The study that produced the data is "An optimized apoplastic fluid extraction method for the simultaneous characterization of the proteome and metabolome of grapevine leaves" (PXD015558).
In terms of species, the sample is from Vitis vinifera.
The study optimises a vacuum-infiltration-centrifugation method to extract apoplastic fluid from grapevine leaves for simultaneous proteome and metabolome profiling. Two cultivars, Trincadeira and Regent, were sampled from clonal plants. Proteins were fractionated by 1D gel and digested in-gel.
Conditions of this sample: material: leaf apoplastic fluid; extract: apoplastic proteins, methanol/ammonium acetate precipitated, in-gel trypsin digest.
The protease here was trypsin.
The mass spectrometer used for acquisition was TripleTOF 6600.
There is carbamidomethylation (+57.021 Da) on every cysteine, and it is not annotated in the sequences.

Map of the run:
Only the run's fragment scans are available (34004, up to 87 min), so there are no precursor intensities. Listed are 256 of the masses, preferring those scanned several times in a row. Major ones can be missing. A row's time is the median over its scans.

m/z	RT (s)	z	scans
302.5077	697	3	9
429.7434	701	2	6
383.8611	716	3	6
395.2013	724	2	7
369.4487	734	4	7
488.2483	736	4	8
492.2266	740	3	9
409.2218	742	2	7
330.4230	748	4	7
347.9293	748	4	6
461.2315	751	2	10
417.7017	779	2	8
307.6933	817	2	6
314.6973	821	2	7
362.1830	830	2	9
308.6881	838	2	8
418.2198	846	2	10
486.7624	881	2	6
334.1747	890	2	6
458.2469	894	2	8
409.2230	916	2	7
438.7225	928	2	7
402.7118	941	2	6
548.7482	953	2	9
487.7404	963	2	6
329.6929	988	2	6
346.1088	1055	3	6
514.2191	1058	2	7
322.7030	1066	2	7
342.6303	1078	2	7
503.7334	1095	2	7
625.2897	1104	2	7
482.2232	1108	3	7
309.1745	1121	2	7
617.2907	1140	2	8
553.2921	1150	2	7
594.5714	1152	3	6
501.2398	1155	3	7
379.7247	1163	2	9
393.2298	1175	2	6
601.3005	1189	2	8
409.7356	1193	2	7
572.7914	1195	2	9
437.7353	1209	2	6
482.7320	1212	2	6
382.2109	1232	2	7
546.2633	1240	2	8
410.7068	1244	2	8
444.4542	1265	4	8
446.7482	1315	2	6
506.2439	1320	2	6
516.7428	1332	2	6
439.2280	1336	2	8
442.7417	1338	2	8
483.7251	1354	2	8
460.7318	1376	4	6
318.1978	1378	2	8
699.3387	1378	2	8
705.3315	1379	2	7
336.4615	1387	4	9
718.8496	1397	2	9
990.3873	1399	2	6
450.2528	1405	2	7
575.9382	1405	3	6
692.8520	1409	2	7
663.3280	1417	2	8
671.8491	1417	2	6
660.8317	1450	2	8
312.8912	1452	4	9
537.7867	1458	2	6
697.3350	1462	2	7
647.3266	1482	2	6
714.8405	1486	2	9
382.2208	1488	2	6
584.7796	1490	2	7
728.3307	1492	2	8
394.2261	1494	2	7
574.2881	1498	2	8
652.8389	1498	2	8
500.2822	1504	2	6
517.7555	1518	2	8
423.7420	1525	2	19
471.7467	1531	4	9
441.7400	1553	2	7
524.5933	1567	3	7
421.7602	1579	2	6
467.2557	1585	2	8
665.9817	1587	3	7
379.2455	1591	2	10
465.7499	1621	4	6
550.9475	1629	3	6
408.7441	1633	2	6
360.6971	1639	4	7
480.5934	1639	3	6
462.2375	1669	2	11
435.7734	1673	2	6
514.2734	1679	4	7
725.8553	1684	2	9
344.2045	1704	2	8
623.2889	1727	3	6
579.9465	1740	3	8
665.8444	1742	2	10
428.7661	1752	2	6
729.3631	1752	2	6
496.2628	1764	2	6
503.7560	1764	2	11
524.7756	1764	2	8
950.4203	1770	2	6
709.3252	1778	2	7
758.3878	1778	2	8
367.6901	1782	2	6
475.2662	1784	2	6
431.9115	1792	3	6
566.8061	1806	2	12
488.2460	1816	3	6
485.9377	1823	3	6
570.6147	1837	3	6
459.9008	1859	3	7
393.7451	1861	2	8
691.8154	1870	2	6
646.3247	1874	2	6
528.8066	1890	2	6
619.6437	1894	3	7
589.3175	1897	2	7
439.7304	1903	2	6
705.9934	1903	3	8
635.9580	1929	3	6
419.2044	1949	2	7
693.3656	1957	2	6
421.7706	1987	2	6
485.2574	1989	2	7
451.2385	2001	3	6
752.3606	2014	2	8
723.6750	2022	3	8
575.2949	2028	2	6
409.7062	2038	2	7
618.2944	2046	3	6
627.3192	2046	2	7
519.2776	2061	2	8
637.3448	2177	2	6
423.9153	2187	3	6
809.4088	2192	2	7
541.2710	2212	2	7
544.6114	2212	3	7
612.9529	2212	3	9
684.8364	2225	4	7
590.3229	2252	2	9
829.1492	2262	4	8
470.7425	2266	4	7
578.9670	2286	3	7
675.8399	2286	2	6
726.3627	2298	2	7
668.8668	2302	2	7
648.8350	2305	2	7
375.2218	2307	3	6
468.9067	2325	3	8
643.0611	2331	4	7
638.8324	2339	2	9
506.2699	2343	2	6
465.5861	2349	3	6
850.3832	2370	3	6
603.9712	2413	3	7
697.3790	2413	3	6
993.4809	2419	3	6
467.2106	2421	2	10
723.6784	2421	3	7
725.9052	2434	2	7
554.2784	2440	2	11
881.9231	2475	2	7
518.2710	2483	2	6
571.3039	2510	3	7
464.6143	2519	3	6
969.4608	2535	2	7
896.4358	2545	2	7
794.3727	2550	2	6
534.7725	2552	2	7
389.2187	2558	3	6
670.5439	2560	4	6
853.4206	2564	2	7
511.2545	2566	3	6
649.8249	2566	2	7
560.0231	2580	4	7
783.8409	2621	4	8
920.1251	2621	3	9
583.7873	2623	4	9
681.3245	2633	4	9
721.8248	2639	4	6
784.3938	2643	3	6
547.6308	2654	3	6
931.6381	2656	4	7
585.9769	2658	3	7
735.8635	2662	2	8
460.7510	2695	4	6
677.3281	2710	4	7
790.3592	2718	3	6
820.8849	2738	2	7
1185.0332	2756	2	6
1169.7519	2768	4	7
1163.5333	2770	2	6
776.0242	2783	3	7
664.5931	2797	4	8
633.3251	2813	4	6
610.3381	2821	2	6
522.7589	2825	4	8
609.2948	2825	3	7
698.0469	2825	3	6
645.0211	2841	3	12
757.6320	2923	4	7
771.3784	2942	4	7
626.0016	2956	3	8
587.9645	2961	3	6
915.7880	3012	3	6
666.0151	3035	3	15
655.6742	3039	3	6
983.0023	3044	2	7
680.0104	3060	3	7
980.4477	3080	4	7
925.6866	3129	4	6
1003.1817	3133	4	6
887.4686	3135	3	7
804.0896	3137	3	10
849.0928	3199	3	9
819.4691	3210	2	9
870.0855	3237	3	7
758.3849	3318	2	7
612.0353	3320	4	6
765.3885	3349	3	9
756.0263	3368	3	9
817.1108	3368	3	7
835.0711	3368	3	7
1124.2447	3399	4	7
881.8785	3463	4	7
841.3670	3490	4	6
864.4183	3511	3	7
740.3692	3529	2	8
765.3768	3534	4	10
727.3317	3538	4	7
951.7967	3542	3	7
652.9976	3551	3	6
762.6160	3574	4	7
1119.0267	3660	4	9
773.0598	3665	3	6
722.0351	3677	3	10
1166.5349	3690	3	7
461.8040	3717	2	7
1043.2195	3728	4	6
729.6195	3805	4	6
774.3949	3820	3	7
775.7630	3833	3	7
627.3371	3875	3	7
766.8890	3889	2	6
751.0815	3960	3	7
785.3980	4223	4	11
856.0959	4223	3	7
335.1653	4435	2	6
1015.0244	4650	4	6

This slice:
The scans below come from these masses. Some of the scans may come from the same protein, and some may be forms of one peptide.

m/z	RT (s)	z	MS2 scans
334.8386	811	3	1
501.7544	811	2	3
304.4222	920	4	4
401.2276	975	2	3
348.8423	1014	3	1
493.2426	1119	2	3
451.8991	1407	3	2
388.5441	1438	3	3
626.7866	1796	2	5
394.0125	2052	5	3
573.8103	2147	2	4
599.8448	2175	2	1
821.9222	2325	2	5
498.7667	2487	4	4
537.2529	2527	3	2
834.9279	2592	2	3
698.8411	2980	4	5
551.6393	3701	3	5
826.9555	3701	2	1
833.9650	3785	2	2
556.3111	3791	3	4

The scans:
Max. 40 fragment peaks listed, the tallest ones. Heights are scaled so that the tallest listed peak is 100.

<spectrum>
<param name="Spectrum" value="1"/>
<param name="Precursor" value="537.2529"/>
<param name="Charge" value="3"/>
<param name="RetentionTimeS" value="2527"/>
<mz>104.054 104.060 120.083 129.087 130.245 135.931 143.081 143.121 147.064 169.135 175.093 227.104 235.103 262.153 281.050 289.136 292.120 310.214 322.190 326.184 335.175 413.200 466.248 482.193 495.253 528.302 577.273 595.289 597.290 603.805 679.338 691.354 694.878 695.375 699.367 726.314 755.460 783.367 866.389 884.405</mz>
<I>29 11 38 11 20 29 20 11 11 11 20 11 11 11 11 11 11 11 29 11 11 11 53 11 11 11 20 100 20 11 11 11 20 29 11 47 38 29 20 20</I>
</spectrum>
Fragment ions: 322.19 is y2+ | 595.29 is y5+ | 726.31 is y6+ | 466.25 is b4+ | 597.29 is b5+ | 783.37 is b6+ | 884.41 is b7+ | 577.27 is y5-H2O+ | 289.14 is y5-H2O++ | 866.39 is b7-H2O+ | 104.05 is imm M | 120.08 is imm F
ID: TNHIMWTMGTDFR (90%)

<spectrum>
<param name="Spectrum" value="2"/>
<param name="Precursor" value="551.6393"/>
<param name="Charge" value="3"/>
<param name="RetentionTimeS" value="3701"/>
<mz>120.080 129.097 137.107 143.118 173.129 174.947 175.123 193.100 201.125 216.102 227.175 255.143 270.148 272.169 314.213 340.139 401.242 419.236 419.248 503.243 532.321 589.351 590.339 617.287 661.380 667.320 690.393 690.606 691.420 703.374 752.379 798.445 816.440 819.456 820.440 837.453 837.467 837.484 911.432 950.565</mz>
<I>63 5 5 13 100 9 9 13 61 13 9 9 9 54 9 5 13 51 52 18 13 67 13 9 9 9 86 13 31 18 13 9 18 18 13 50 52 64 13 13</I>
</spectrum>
Fragment ions: 175.12 is y1+ | 272.17 is y2+ | 419.24 is y3+ | 532.32 is y4+ | 589.35 is y5+ | 690.39 is y6+ | 837.47 is y7+ | 950.57 is y8+ | 201.13 is b2+ | 314.21 is b3+ | 401.24 is b4+ | 703.37 is b7+ | 816.44 is b8+ | 255.14 is y2-NH3+ | 819.46 is y7-H2O+ | 820.44 is y7-NH3+ | 798.45 is b8-H2O+ | 173.13 is a2+ | 216.10 is SQ internal | 227.18 is LL internal | 120.08 is imm F
ID: SLLSSSQIFTGIFPR (99%)

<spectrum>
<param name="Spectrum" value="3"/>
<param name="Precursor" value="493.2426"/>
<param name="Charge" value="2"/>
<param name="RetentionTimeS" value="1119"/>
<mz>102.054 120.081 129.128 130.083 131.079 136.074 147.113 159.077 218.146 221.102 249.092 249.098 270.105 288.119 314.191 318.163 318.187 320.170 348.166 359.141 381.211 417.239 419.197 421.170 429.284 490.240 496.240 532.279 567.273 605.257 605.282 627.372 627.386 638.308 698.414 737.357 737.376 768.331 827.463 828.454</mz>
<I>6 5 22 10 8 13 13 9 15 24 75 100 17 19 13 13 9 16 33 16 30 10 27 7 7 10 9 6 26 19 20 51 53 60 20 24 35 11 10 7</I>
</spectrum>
Fragment ions: 147.11 is y1+ | 218.15 is y2+ | 381.21 is y3+ | 496.24 is y4+ | 567.27 is y5+ | 638.31 is y6+ | 737.38 is y7+ | 249.10 is b2+ | 348.17 is b3+ | 419.20 is b4+ | 490.24 is b5+ | 605.26 is b6+ | 768.33 is b7+ | 130.08 is y1-NH3+ | 221.10 is a2+ | 320.17 is a3+ | 421.17 is AADY internal | 136.07 is imm Y
ID: [Gln->pyro-Glu]-QHVAADYAK (99%)

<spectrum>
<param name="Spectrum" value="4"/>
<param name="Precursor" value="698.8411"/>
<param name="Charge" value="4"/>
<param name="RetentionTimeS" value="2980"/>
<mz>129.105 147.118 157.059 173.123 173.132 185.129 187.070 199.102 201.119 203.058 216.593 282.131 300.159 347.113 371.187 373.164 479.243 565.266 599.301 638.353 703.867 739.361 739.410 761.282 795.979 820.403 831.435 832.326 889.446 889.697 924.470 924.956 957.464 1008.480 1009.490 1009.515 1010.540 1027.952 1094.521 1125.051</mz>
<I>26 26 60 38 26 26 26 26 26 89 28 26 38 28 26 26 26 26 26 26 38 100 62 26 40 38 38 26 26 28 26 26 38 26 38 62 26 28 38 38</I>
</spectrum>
Fragment ions: 147.12 is y1+ | 820.40 is y8+ | 957.46 is y9+ | 479.24 is y9++ | 1094.52 is y10+ | 703.87 is y13++ | 739.36 is y14++ | 831.44 is y16++ | 924.47 is y18++ | 347.11 is b4+ | 761.28 is b8+ | 832.33 is b9+ | 129.11 is y1-H2O+ | 300.16 is PTT internal | 371.19 is DALA internal | 599.30 is PTTDAL internal
ID: SDSGPTTDALADALAIAQHHDAVTGTEK (90%)

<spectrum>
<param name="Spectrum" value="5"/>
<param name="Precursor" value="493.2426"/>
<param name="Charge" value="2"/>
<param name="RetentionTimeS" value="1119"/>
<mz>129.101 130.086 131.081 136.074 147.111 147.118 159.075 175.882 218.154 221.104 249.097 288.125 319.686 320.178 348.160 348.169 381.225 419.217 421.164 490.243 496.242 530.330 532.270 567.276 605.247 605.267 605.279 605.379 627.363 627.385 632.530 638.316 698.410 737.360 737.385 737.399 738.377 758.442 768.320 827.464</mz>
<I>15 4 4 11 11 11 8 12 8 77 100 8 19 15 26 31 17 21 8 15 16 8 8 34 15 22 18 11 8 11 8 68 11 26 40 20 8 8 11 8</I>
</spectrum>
The same precursor as scan 3 and at about the same time. Shared peaks include scan 3's b5+, b6+, b7+, y1+, y4+, y5+, y6+ and y7+.
Fragment ions: 147.11 is y1+ | 218.15 is y2+ | 381.23 is y3+ | 496.24 is y4+ | 567.28 is y5+ | 638.32 is y6+ | 737.39 is y7+ | 249.10 is b2+ | 348.17 is b3+ | 419.22 is b4+ | 490.24 is b5+ | 605.27 is b6+ | 768.32 is b7+ | 129.10 is y1-H2O+ | 130.09 is y1-NH3+ | 221.10 is a2+ | 320.18 is a3+ | 136.07 is imm Y | 738.38 is y7+ isotope
ID: [Gln->pyro-Glu]-QHVAADYAK (99%)

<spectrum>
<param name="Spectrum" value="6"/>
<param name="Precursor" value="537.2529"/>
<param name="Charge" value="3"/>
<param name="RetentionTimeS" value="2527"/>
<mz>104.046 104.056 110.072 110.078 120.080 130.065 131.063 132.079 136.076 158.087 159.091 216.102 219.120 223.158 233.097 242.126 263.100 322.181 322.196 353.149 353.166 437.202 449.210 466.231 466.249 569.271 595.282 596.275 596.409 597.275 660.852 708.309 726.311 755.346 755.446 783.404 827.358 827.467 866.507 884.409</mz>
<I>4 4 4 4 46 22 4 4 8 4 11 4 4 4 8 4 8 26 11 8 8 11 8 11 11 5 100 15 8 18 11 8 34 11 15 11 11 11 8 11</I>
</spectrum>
Same precursor as scan 1 and at about the same time. The peaks in common include that scan's b4+, b7+, y2+, y5+ and y6+.
Fragment ions: 322.18 is y2+ | 437.20 is y3+ | 595.28 is y5+ | 726.31 is y6+ | 827.36 is y7+ | 216.10 is b2+ | 353.15 is b3+ | 466.25 is b4+ | 597.28 is b5+ | 884.41 is b7+ | 158.09 is y1-NH3+ | 708.31 is y6-H2O+ | 449.21 is b4-NH3+ | 569.27 is a5+ | 263.10 is DF internal | 110.07 is imm H | 120.08 is imm F | 159.09 is imm W | 596.28 is y5+ isotope
ID: TNHIMWTMGTDFR (90%)

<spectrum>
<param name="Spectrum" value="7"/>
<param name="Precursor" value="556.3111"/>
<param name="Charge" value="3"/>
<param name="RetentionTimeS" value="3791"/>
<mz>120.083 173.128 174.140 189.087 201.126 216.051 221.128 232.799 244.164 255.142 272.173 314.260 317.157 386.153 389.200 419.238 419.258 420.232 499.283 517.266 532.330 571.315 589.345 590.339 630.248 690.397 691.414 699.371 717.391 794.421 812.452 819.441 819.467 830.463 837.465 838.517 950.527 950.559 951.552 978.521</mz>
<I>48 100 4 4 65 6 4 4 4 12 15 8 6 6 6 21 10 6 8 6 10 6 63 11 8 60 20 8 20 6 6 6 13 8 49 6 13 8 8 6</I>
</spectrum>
Fragment ions: 272.17 is y2+ | 419.24 is y3+ | 532.33 is y4+ | 589.35 is y5+ | 690.40 is y6+ | 837.47 is y7+ | 950.56 is y8+ | 201.13 is b2+ | 717.39 is b7+ | 830.46 is b8+ | 255.14 is y2-NH3+ | 819.44 is y7-H2O+ | 571.32 is b6-H2O+ | 699.37 is b7-H2O+ | 812.45 is b8-H2O+ | 173.13 is a2+ | 189.09 is ST internal | 389.20 is LSTS internal | 120.08 is imm F | 590.34 is y5+ isotope | 951.55 is y8+ isotope
ID: SLLSTSQIFTGIFPR (99%)

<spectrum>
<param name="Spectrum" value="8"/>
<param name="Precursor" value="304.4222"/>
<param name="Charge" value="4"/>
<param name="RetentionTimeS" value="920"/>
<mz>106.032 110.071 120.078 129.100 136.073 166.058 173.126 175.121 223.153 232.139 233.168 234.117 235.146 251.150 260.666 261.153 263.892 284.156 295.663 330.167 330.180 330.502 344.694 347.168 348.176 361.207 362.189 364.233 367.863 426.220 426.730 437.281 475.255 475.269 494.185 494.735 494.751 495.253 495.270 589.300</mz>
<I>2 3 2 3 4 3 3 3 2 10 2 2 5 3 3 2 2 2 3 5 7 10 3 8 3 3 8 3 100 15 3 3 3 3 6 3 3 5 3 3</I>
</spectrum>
Fragment ions: 175.12 is y1+ | 232.14 is y2+ | 347.17 is y3+ | 475.27 is y4+ | 589.30 is y5+ | 344.69 is y6++ | 426.22 is y7++ | 494.75 is y8++ | 330.17 is y8+++ | 367.86 is y9+++ | 364.23 is b3+ | 362.19 is b6-NH3++ | 223.15 is IH-CO internal | 251.15 is IH internal | 110.07 is imm H | 136.07 is imm Y | 348.18 is y3+ isotope
ID: LIHYVNKDGR (99%)

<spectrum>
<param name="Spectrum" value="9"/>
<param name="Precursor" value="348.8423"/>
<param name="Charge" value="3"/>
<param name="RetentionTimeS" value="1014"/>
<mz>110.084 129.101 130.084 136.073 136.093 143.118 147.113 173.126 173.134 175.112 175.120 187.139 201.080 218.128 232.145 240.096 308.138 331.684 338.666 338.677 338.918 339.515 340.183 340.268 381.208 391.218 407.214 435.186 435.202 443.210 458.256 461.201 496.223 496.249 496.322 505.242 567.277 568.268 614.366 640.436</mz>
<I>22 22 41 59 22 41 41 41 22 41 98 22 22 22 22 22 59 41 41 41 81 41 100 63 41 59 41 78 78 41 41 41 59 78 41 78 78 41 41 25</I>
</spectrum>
Relative to scan 3, the neutral mass is about 59.03 Da heavier. Recurring here: scan 3's y1+, y3+, y4+ and y5+. Moved by the same mass: that scan's b2+ to 308.14.
Fragment ions: 147.11 is y1+ | 381.21 is y3+ | 496.25 is y4+ | 567.28 is y5+ | 308.14 is b2+ | 407.21 is b3+ | 129.10 is y1-H2O+ | 130.08 is y1-NH3+ | 461.20 is b4-NH3+ | 136.07 is imm Y
ID: [Acetyl]-QHVAADYAK (85%)

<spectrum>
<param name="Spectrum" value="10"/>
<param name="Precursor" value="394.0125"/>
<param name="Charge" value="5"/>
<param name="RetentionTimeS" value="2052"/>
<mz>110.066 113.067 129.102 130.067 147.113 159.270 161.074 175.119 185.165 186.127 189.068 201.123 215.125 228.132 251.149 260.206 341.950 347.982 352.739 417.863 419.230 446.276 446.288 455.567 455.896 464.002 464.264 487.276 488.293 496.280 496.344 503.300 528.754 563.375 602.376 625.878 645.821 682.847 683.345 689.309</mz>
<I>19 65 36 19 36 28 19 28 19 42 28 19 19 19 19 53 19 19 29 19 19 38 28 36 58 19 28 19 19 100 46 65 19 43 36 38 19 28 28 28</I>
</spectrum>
Fragment ions: 147.11 is y1+ | 260.21 is y2+ | 446.28 is y3+ | 503.30 is y4+ | 602.38 is y5+ | 528.75 is y9++ | 645.82 is y11++ | 228.13 is b2+ | 464.26 is b4+ | 682.85 is b12++ | 455.57 is b12+++ | 129.10 is y1-H2O+ | 215.13 is y3-NH3++ | 455.90 is b12+++ isotope | 683.35 is b12++ isotope
ID: LNVHLVPHSHDDVGWLK (50%) or INVHLVPHSHDDVGWLK (50%)
The I/L forms fit the peaks equally well.

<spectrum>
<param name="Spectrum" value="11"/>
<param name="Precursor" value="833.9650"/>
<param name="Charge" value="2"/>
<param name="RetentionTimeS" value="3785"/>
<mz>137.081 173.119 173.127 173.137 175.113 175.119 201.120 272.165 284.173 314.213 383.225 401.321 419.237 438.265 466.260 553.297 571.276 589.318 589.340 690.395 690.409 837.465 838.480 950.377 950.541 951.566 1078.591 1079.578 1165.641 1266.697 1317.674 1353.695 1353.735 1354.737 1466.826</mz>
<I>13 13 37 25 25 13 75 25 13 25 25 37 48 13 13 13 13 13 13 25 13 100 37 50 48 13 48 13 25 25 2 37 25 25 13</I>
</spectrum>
The same neutral mass as scan 7, at another charge and at about the same time. Shared peaks include scan 7's b2+, y2+, y3+, y5+, y6+, y7+ and y8+.
Fragment ions: 175.12 is y1+ | 272.17 is y2+ | 419.24 is y3+ | 589.34 is y5+ | 690.40 is y6+ | 837.47 is y7+ | 950.54 is y8+ | 1165.64 is y10+ | 1266.70 is y11+ | 1353.74 is y12+ | 1466.83 is y13+ | 201.12 is b2+ | 314.21 is b3+ | 589.32 is b6+ | 1078.59 is b10+ | 383.23 is b4-H2O+ | 173.13 is a2+ | 838.48 is y7+ isotope | 1079.58 is b10+ isotope | 1354.74 is y12+ isotope
ID: SLLSTSQIFTGIFPR (99%)

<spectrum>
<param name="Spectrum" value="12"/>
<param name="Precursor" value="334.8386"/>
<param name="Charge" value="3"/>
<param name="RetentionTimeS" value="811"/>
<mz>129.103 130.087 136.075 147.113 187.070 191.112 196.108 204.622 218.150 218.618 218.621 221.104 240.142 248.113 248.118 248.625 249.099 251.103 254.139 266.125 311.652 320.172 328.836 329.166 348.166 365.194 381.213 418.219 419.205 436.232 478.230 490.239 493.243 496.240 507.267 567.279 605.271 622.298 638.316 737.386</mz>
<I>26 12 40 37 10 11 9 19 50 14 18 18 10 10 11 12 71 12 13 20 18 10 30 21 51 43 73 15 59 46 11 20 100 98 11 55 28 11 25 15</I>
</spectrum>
Relative to scan 3, the neutral mass is about 17.02 Da heavier. The peaks in common include scan 3's y1+, y2+, y3+, y4+, y5+, y6+ and y7+. Shifted by that mass: that scan's b2+ to 266.13, b3+ to 365.19, b4+ to 436.23, b5+ to 507.27.
Fragment ions: 147.11 is y1+ | 218.15 is y2+ | 381.21 is y3+ | 191.11 is y3++ | 496.24 is y4+ | 248.63 is y4++ | 567.28 is y5+ | 638.32 is y6+ | 737.39 is y7+ | 266.13 is b2+ | 365.19 is b3+ | 436.23 is b4+ | 218.62 is b4++ | 507.27 is b5+ | 254.14 is b5++ | 622.30 is b6+ | 311.65 is b6++ | 129.10 is y1-H2O+ | 130.09 is y1-NH3+ | 478.23 is y4-H2O+ | 248.11 is b2-H2O+ | 249.10 is b2-NH3+ | 348.17 is b3-NH3+ | 418.22 is b4-H2O+ | 419.21 is b4-NH3+ | 490.24 is b5-NH3+ | 605.27 is b6-NH3+ | 328.84 is prec-H2O+++ | 329.17 is prec-NH3+++ | 187.07 is AD internal | 136.08 is imm Y
ID: QHVAADYAK (99%)

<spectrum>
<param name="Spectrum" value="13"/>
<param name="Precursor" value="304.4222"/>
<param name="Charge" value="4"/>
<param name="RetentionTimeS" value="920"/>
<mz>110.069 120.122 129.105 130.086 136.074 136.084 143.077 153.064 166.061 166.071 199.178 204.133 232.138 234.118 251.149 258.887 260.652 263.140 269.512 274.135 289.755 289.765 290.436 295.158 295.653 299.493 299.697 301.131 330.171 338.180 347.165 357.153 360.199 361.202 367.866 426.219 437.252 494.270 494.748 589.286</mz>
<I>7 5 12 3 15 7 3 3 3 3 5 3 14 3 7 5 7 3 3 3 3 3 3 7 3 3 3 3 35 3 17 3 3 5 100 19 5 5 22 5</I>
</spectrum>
Same precursor as scan 8 and at about the same time. The peaks in common include that scan's y2+, y3+, y5+, y7++, y8++, y8+++ and y9+++.
Fragment ions: 232.14 is y2+ | 347.17 is y3+ | 589.29 is y5+ | 295.16 is y5++ | 426.22 is y7++ | 494.75 is y8++ | 330.17 is y8+++ | 367.87 is y9+++ | 199.18 is a2+ | 251.15 is IH internal | 263.14 is YV internal | 301.13 is HY internal | 110.07 is imm H | 136.07 is imm Y
ID: LIHYVNKDGR (99%)

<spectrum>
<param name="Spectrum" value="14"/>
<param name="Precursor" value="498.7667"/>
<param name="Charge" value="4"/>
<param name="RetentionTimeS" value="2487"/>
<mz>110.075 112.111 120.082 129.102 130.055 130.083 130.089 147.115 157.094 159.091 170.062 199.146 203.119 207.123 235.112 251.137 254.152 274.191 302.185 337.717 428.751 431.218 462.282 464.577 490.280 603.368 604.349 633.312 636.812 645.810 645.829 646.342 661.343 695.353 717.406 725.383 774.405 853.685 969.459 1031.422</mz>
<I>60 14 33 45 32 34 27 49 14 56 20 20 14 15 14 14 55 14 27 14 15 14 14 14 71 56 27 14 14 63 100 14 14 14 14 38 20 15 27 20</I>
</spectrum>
Fragment ions: 147.12 is y1+ | 717.41 is y6+ | 969.46 is y8+ | 645.81 is y11++ | 695.35 is y12++ | 254.15 is b2+ | 490.28 is b4+ | 603.37 is b5+ | 302.19 is b5++ | 129.10 is y1-H2O+ | 130.08 is y1-NH3+ | 636.81 is y11-H2O++ | 112.11 is a1+ | 462.28 is a4+ | 157.09 is VG internal | 159.09 is imm W
ID: [Delta:H(2)C(2)]-LNVHLVPHSHDDVGWLK (20%) or [Delta:H(2)C(2)]-INVHLVPHSHDDVGWLK (20%)
The I/L forms fit the peaks equally well.

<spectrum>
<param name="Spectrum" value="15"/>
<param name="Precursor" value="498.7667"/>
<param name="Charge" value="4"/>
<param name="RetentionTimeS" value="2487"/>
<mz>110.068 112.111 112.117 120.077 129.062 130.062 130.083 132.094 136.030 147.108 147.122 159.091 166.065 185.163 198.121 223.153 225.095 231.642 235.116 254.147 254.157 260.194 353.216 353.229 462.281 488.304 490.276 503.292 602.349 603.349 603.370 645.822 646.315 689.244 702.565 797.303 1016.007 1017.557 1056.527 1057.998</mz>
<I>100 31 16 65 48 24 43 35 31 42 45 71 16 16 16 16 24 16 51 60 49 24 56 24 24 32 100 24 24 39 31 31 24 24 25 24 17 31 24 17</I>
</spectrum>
Fragment ions: 147.11 is y1+ | 260.19 is y2+ | 503.29 is y4+ | 602.35 is y5+ | 1056.53 is y9+ | 645.82 is y11++ | 254.15 is b2+ | 353.22 is b3+ | 490.28 is b4+ | 603.37 is b5+ | 130.08 is y1-NH3+ | 112.11 is a1+ | 462.28 is a4+ | 110.07 is imm H | 159.09 is imm W | 646.32 is y11++ isotope
ID: [Delta:H(2)C(2)]-LNVHLVPHSHDDVGWLK (45%) or [Delta:H(2)C(2)]-INVHLVPHSHDDVGWLK (45%)
The I/L forms fit the peaks equally well.

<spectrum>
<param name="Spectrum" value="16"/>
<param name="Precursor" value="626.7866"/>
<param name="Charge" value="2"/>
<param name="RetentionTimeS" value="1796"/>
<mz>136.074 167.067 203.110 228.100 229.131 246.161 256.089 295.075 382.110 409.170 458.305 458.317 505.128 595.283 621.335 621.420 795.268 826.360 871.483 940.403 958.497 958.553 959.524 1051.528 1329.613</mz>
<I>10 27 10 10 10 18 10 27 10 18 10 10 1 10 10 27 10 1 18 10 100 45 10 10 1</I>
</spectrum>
Fragment ions: 246.16 is y2+ | 458.31 is y4+ | 871.48 is y7+ | 958.50 is y8+ | 295.08 is b2+ | 382.11 is b3+ | 795.27 is b6+ | 229.13 is y2-NH3+ | 136.07 is imm Y
ID: M[Oxidation]M[Oxidation]SSYYLVAR (90%)

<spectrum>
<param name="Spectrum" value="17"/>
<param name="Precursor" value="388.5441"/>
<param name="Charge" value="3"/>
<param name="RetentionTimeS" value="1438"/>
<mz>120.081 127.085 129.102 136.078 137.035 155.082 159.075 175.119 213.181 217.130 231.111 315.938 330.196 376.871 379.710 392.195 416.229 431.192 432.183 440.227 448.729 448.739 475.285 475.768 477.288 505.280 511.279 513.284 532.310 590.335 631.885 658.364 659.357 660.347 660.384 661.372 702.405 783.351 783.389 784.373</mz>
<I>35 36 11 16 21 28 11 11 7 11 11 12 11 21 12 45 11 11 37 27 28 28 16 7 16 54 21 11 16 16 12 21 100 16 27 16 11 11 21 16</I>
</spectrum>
Fragment ions: 175.12 is y1+ | 440.23 is y3+ | 783.39 is y6+ | 392.20 is y6++ | 448.73 is y7++ | 505.28 is y8++ | 155.08 is b2+ | 127.09 is a2+
ID: GPLLDEVHQR (99%)

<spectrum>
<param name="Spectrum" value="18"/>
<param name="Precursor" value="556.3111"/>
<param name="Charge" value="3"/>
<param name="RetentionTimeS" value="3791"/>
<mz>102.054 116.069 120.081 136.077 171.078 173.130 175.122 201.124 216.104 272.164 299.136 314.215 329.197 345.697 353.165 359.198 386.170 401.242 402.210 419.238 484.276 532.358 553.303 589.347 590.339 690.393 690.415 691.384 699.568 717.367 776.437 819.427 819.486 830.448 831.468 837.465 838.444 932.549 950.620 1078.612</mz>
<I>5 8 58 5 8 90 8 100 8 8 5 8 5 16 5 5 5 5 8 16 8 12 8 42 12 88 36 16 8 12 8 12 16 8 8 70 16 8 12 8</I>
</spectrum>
The same precursor as scan 7 and at about the same time. Shared peaks include that scan's b2+, b8+, y3+, y5+, y6+ and y7+.
Fragment ions: 175.12 is y1+ | 272.16 is y2+ | 419.24 is y3+ | 589.35 is y5+ | 690.39 is y6+ | 345.70 is y6++ | 837.47 is y7+ | 201.12 is b2+ | 314.22 is b3+ | 401.24 is b4+ | 717.37 is b7+ | 830.45 is b8+ | 1078.61 is b10+ | 402.21 is y3-NH3+ | 819.43 is y7-H2O+ | 932.55 is y8-H2O+ | 484.28 is b5-H2O+ | 173.13 is a2+ | 120.08 is imm F
ID: SLLSTSQIFTGIFPR (99%)

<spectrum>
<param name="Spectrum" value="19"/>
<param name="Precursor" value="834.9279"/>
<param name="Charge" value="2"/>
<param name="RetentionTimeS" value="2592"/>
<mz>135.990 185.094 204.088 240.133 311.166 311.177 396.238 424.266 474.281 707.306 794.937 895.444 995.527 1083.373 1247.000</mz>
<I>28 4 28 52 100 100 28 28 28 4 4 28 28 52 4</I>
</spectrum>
Fragment ions: 995.53 is y9+ | 240.13 is b2+ | 311.18 is b3+ | 424.27 is b4+ | 185.09 is PS internal
ID: [Delta:H(2)C(2)]-VNALYSTPSIYTDAK (40%)

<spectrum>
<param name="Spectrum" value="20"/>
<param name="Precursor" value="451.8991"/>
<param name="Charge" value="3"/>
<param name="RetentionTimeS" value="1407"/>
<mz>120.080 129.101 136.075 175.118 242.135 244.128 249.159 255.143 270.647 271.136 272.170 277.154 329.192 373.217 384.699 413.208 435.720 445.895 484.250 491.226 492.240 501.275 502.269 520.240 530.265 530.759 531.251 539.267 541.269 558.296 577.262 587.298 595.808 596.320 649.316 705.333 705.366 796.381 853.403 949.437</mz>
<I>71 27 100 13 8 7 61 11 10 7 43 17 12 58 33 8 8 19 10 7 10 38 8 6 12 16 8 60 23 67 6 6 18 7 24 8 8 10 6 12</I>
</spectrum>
Fragment ions: 175.12 is y1+ | 272.17 is y2+ | 373.22 is y3+ | 501.28 is y4+ | 558.30 is y5+ | 705.37 is y6+ | 949.44 is y8+ | 539.27 is y9++ | 595.81 is y10++ | 277.15 is b2+ | 649.32 is b5+ | 796.38 is b6+ | 853.40 is b7+ | 255.14 is y2-NH3+ | 484.25 is y4-NH3+ | 242.14 is y4-H2O++ | 541.27 is y5-NH3+ | 270.65 is y5-H2O++ | 271.14 is y5-NH3++ | 530.27 is y9-H2O++ | 530.76 is y9-NH3++ | 587.30 is y10-NH3++ | 249.16 is a2+ | 445.90 is prec-H2O+++ | 244.13 is KD internal | 520.24 is KDEF internal | 120.08 is imm F | 136.08 is imm Y | 531.25 is y9-NH3++ isotope | 596.32 is y10++ isotope
ID: YIKDEFGQTPR (99%)

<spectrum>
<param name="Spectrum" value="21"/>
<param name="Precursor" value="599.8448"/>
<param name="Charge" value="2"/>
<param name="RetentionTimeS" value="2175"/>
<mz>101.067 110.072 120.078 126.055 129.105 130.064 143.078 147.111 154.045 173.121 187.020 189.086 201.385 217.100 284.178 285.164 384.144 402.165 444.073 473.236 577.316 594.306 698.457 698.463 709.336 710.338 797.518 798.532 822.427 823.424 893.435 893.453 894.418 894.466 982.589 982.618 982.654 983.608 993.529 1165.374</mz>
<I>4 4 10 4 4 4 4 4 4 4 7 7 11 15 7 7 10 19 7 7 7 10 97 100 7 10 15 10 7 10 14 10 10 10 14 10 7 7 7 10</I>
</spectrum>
Fragment ions: 698.46 is y6+ | 797.52 is y7+ | 982.62 is y9+ | 402.17 is b4+ | 384.14 is b4-H2O+ | 893.45 is b9-H2O+ | 894.47 is b9-NH3+ | 189.09 is a2+ | 798.53 is y7+ isotope | 983.61 is y9+ isotope
ID: SEGQVPLTVLR (90%)

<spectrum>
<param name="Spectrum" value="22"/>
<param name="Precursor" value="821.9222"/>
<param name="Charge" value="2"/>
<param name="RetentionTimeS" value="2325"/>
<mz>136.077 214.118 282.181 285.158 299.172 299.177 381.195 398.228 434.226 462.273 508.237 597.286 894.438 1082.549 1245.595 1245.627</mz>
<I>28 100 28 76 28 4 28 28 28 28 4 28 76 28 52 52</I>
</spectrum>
Fragment ions: 434.23 is y4+ | 597.29 is y5+ | 894.44 is y8+ | 1082.55 is y10+ | 1245.60 is y11+ | 214.12 is b2+ | 285.16 is b3+ | 398.23 is b4+ | 299.17 is NAL internal | 136.08 is imm Y
ID: VNALYSTPSIYTDAK (99%)

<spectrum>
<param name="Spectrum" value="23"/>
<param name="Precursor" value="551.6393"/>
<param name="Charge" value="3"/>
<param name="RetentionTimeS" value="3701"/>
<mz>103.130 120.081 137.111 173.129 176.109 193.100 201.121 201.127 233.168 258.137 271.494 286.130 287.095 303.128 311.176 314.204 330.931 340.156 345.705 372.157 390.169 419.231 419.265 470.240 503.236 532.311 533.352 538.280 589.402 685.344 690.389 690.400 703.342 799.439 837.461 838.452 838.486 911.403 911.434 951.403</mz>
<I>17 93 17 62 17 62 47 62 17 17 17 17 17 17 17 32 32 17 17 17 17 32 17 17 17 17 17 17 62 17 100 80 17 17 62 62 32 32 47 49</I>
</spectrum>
Same precursor as scan 2 and at about the same time. The peaks in common include scan 2's b2+, b3+, y3+, y4+, y6+ and y7+.
Fragment ions: 419.23 is y3+ | 532.31 is y4+ | 690.39 is y6+ | 345.71 is y6++ | 837.46 is y7+ | 201.12 is b2+ | 314.20 is b3+ | 703.34 is b7+ | 470.24 is b5-H2O+ | 685.34 is b7-H2O+ | 799.44 is b8-NH3+ | 173.13 is a2+ | 303.13 is SSQ internal | 120.08 is imm F | 838.45 is y7+ isotope
ID: SLLSSSQIFTGIFPR (99%)

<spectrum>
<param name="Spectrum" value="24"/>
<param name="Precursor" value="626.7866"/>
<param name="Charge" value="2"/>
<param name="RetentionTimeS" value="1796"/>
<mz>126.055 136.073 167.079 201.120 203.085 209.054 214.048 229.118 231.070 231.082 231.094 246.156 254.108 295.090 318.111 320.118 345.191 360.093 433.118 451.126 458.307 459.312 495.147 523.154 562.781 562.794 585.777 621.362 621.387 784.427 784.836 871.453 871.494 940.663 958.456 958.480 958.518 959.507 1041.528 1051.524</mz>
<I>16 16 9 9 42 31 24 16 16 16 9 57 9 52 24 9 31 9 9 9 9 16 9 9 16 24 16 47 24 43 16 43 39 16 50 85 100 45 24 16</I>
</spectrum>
The same precursor as scan 16 and at about the same time. The peaks in common include scan 16's y2+, y4+ and y8+.
Fragment ions: 246.16 is y2+ | 458.31 is y4+ | 621.36 is y5+ | 784.43 is y6+ | 871.45 is y7+ | 958.52 is y8+ | 1041.53 is y9-CH4SO+ | 231.08 is b2-CH4SO+ | 318.11 is b3-CH4SO+ | 451.13 is b4-H2O+ | 136.07 is imm Y | 959.51 is y8+ isotope
ID: M[Oxidation]M[Oxidation]SSYYLVAR (99%)

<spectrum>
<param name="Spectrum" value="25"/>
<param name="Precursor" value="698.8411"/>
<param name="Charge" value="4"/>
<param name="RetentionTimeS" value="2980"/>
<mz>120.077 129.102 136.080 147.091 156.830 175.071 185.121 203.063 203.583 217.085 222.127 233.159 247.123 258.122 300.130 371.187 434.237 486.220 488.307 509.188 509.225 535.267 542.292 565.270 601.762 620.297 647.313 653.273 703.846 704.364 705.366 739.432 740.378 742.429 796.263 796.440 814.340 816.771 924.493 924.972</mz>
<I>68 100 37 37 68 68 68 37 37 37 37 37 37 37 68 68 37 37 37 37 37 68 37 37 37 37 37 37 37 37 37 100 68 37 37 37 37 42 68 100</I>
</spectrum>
Fragment ions: 434.24 is y4+ | 535.27 is y5+ | 705.37 is y7+ | 647.31 is y12++ | 703.85 is y13++ | 924.49 is y18++ | 203.06 is b2+ | 129.10 is y1-H2O+ | 814.34 is b9-H2O+ | 175.07 is a2+ | 371.19 is DALA internal | 486.22 is PTTDA internal
ID: SDSGPTTDALADALAIAQHHDAVTGTEK (90%)

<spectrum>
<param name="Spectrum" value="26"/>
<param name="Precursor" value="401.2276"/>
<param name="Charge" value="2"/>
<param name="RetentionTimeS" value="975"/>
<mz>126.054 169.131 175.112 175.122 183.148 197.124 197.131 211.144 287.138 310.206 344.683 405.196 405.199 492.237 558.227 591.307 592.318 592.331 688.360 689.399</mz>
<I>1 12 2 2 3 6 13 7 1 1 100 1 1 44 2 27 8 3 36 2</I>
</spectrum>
Fragment ions: 175.12 is y1+ | 405.20 is y3+ | 492.24 is y4+ | 591.31 is y5+ | 688.36 is y6+ | 344.68 is y6++ | 211.14 is b2+ | 310.21 is b3+ | 287.14 is y2-NH3+ | 183.15 is a2+ | 169.13 is PV-CO internal | 197.13 is PV internal | 592.32 is y5+ isotope
ID: IPVSTER (99%)

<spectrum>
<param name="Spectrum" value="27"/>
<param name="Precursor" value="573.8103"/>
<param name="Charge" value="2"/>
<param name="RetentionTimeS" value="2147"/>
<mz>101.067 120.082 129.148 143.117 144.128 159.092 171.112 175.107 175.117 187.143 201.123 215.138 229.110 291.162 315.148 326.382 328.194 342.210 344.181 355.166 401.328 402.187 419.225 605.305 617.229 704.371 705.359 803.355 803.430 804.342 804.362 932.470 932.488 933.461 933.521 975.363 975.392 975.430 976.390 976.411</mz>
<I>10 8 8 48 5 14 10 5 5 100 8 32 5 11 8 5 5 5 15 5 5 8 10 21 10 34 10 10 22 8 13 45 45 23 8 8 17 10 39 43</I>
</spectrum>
Fragment ions: 291.16 is y3+ | 419.23 is y4+ | 605.31 is y5+ | 704.37 is y6+ | 803.43 is y7+ | 932.49 is y8+ | 215.14 is b2+ | 344.18 is b3+ | 187.14 is a2+ | 315.15 is WQ internal | 159.09 is imm W
ID: TLEVVWQGSK (99%)

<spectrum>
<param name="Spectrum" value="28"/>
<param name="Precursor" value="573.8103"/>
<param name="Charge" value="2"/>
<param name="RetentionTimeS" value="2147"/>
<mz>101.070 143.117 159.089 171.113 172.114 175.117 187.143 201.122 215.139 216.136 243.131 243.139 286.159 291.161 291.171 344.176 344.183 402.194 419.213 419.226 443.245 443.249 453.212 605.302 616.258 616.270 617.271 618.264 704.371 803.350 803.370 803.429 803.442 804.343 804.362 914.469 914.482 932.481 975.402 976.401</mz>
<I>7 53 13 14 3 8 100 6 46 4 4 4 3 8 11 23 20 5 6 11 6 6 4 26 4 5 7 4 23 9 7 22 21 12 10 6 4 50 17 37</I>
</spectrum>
The same precursor as scan 27 and at about the same time. Shared peaks include that scan's b2+, b3+, y3+, y4+, y5+, y6+, y7+ and y8+.
Fragment ions: 291.17 is y3+ | 419.23 is y4+ | 605.30 is y5+ | 704.37 is y6+ | 803.44 is y7+ | 932.48 is y8+ | 215.14 is b2+ | 344.18 is b3+ | 443.25 is b4+ | 216.14 is y2-H2O+ | 402.19 is y4-NH3+ | 344.18 is y6-NH3++ | 914.47 is y8-H2O+ | 187.14 is a2+ | 243.13 is LE internal | 286.16 is VW internal | 101.07 is imm Q | 159.09 is imm W
ID: TLEVVWQGSK (99%)

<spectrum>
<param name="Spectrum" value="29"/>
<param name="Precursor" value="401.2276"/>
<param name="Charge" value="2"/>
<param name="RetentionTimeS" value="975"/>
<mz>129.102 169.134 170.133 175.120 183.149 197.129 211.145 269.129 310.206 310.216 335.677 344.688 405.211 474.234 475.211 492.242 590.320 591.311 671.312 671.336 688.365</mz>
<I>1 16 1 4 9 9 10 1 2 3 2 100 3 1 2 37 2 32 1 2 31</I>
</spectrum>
Same precursor as scan 26 and at about the same time. The peaks in common include that scan's b2+, y1+, y4+, y5+, y6+ and y6++.
Fragment ions: 175.12 is y1+ | 405.21 is y3+ | 492.24 is y4+ | 591.31 is y5+ | 688.37 is y6+ | 344.69 is y6++ | 211.15 is b2+ | 310.22 is b3+ | 474.23 is y4-H2O+ | 671.34 is y6-NH3+ | 335.68 is y6-H2O++ | 183.15 is a2+ | 169.13 is PV-CO internal | 197.13 is PV internal | 170.13 is PV-CO internal isotope
ID: IPVSTER (99%)

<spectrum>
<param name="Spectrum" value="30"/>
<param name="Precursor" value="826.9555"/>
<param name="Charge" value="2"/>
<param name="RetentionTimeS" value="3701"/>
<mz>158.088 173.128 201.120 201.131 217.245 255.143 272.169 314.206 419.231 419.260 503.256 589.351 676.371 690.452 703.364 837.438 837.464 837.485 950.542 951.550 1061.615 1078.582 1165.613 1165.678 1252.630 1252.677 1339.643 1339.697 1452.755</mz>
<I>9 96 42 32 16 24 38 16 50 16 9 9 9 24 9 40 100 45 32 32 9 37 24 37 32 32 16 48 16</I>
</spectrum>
Same neutral mass as scan 2, at another charge and at about the same time. Recurring here: scan 2's b2+, b3+, b7+, y2+, y3+, y5+ and y7+.
Fragment ions: 272.17 is y2+ | 419.23 is y3+ | 589.35 is y5+ | 837.46 is y7+ | 950.54 is y8+ | 1078.58 is y9+ | 1165.61 is y10+ | 1252.68 is y11+ | 1339.70 is y12+ | 1452.76 is y13+ | 201.12 is b2+ | 314.21 is b3+ | 703.36 is b7+ | 158.09 is y1-NH3+ | 255.14 is y2-NH3+ | 1061.62 is y9-NH3+ | 173.13 is a2+ | 951.55 is y8+ isotope
ID: SLLSSSQIFTGIFPR (99%)

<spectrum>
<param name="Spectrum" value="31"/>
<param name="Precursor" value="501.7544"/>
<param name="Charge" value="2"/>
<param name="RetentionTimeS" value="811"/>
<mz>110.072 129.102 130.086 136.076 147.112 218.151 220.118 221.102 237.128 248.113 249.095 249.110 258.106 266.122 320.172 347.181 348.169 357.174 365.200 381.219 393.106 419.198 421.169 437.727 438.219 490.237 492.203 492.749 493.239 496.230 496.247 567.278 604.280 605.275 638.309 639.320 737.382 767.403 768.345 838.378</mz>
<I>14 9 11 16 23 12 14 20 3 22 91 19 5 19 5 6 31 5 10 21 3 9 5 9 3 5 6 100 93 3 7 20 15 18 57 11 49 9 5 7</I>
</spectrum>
Same neutral mass as scan 12, at another charge and at about the same time. The peaks in common include that scan's b3+, y1+, y2+, y3+, y4+, y5+, y6+ and y7+.
Fragment ions: 147.11 is y1+ | 218.15 is y2+ | 381.22 is y3+ | 496.25 is y4+ | 567.28 is y5+ | 638.31 is y6+ | 737.38 is y7+ | 437.73 is y8++ | 266.12 is b2+ | 365.20 is b3+ | 129.10 is y1-H2O+ | 130.09 is y1-NH3+ | 248.11 is b2-H2O+ | 249.10 is b2-NH3+ | 347.18 is b3-H2O+ | 348.17 is b3-NH3+ | 419.20 is b4-NH3+ | 490.24 is b5-NH3+ | 604.28 is b6-H2O+ | 605.28 is b6-NH3+ | 768.35 is b7-NH3+ | 838.38 is b8-H2O+ | 492.75 is prec-H2O++ | 493.24 is prec-NH3++ | 258.11 is AAD internal | 357.17 is VAAD internal | 421.17 is AADY internal | 110.07 is imm H | 136.08 is imm Y | 639.32 is y6+ isotope
ID: QHVAADYAK (99%)

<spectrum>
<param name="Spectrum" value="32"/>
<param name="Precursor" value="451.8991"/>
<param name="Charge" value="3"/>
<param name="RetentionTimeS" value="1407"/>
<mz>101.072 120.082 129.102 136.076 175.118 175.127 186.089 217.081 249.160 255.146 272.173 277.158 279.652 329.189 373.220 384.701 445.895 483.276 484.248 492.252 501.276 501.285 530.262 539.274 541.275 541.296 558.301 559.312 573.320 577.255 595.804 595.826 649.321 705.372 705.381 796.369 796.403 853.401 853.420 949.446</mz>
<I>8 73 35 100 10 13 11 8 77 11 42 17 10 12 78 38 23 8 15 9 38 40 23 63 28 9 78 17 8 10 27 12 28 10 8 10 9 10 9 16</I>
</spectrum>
The same precursor as scan 20 and at about the same time. Recurring here: that scan's y2+, y3+, y4+, y5+, y6+, y8+, y9++ and y10++.
Fragment ions: 175.12 is y1+ | 272.17 is y2+ | 373.22 is y3+ | 501.28 is y4+ | 558.30 is y5+ | 279.65 is y5++ | 705.37 is y6+ | 949.45 is y8+ | 539.27 is y9++ | 595.80 is y10++ | 277.16 is b2+ | 649.32 is b5+ | 796.40 is b6+ | 853.40 is b7+ | 255.15 is y2-NH3+ | 483.28 is y4-H2O+ | 484.25 is y4-NH3+ | 541.28 is y5-NH3+ | 530.26 is y9-H2O++ | 249.16 is a2+ | 445.90 is prec-H2O+++ | 186.09 is GQ internal | 101.07 is imm Q | 120.08 is imm F | 136.08 is imm Y | 559.31 is y5+ isotope
ID: YIKDEFGQTPR (99%)

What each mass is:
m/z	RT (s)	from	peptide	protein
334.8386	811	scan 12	QHVAADYAK	Alpha-mannosidase (D7SVH6)
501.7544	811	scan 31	QHVAADYAK	Alpha-mannosidase (D7SVH6)
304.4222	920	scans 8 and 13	LIHYVNKDGR	Alpha-mannosidase (D7SVH6)
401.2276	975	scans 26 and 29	IPVSTER	Alpha-mannosidase (D7SVH6)
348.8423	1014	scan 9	[Acetyl]-QHVAADYAK	Alpha-mannosidase (D7SVH6)
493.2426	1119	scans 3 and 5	[Gln->pyro-Glu]-QHVAADYAK	Alpha-mannosidase (D7SVH6)
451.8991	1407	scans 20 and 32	YIKDEFGQTPR	Alpha-mannosidase (D7SVH6)
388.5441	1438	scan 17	GPLLDEVHQR	a variant or close relative of Alpha-mannosidase (D7SVH6)
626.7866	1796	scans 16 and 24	M[Oxidation]M[Oxidation]SSYYLVAR	Alpha-mannosidase (D7SVH6)
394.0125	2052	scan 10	LNVHLVPHSHDDVGWLK (I or L uncertain)	Alpha-mannosidase (D7SVH6)
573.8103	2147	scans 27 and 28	TLEVVWQGSK	Alpha-mannosidase (D7SVH6)
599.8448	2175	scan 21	SEGQVPLTVLR	Alpha-mannosidase (D7SVH6)
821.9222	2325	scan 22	VNALYSTPSIYTDAK	Alpha-mannosidase (D7SVH6)
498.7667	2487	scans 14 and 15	[Delta:H(2)C(2)]-LNVHLVPHSHDDVGWLK (I or L uncertain)	Alpha-mannosidase (D7SVH6)
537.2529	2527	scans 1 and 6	TNHIMWTMGTDFR	Alpha-mannosidase (D7SVH6)
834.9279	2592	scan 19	[Delta:H(2)C(2)]-VNALYSTPSIYTDAK (only a guess)	Alpha-mannosidase (D7SVH6), if the peptide is right
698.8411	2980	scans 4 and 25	SDSGPTTDALADALAIAQHHDAVTGTEK	a variant or close relative of Alpha-mannosidase (D7SVH6)
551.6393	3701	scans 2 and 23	SLLSSSQIFTGIFPR	Alpha-mannosidase (D7SVH6)
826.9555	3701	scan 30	SLLSSSQIFTGIFPR	Alpha-mannosidase (D7SVH6)
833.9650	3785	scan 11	SLLSTSQIFTGIFPR	a variant or close relative of Alpha-mannosidase (D7SVH6)
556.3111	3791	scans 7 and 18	SLLSTSQIFTGIFPR	a variant or close relative of Alpha-mannosidase (D7SVH6)

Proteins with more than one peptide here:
- Scans 1, 2, 3, 4, 5, 6, 7, 8, 9, 10, 11, 12, 13, 15, 16, 17, 18, 20, 21, 22, 23, 24, 25, 26, 27, 28, 29, 30, 31 and 32: 14 peptides of Alpha-mannosidase (VIT_14s0068g01110, D7SVH6) or of its close relatives. Scans 14 and 19 may belong here too.